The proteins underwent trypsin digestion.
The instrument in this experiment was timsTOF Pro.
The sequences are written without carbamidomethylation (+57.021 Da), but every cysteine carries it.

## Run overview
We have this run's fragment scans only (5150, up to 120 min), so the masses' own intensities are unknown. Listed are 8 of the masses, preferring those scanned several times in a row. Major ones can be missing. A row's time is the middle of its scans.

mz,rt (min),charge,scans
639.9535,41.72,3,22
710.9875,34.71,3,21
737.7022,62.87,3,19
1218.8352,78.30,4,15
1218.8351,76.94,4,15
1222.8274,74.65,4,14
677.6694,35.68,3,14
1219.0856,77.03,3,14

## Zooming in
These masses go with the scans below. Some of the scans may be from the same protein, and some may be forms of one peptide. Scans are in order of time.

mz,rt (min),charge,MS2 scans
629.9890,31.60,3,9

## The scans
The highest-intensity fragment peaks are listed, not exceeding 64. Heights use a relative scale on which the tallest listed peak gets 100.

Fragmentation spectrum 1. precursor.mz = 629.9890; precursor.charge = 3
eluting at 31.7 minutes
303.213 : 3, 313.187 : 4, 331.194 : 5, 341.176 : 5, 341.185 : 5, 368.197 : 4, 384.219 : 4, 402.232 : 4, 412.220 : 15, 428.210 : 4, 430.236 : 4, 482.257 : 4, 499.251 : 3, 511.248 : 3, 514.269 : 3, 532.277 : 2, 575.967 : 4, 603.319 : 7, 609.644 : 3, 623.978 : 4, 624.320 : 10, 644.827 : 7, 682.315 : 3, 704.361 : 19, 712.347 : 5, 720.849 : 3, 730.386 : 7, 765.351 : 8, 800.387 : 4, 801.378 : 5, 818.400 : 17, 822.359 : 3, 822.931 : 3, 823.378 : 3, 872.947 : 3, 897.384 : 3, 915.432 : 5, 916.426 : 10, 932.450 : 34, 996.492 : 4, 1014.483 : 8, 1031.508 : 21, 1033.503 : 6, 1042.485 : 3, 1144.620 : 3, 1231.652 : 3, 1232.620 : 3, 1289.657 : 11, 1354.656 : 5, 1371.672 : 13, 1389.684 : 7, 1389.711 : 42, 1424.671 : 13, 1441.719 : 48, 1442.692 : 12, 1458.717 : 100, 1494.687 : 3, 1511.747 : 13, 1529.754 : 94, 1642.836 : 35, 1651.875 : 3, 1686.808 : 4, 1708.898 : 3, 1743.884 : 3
Best match: no confident match

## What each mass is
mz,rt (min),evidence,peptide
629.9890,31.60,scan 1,unknown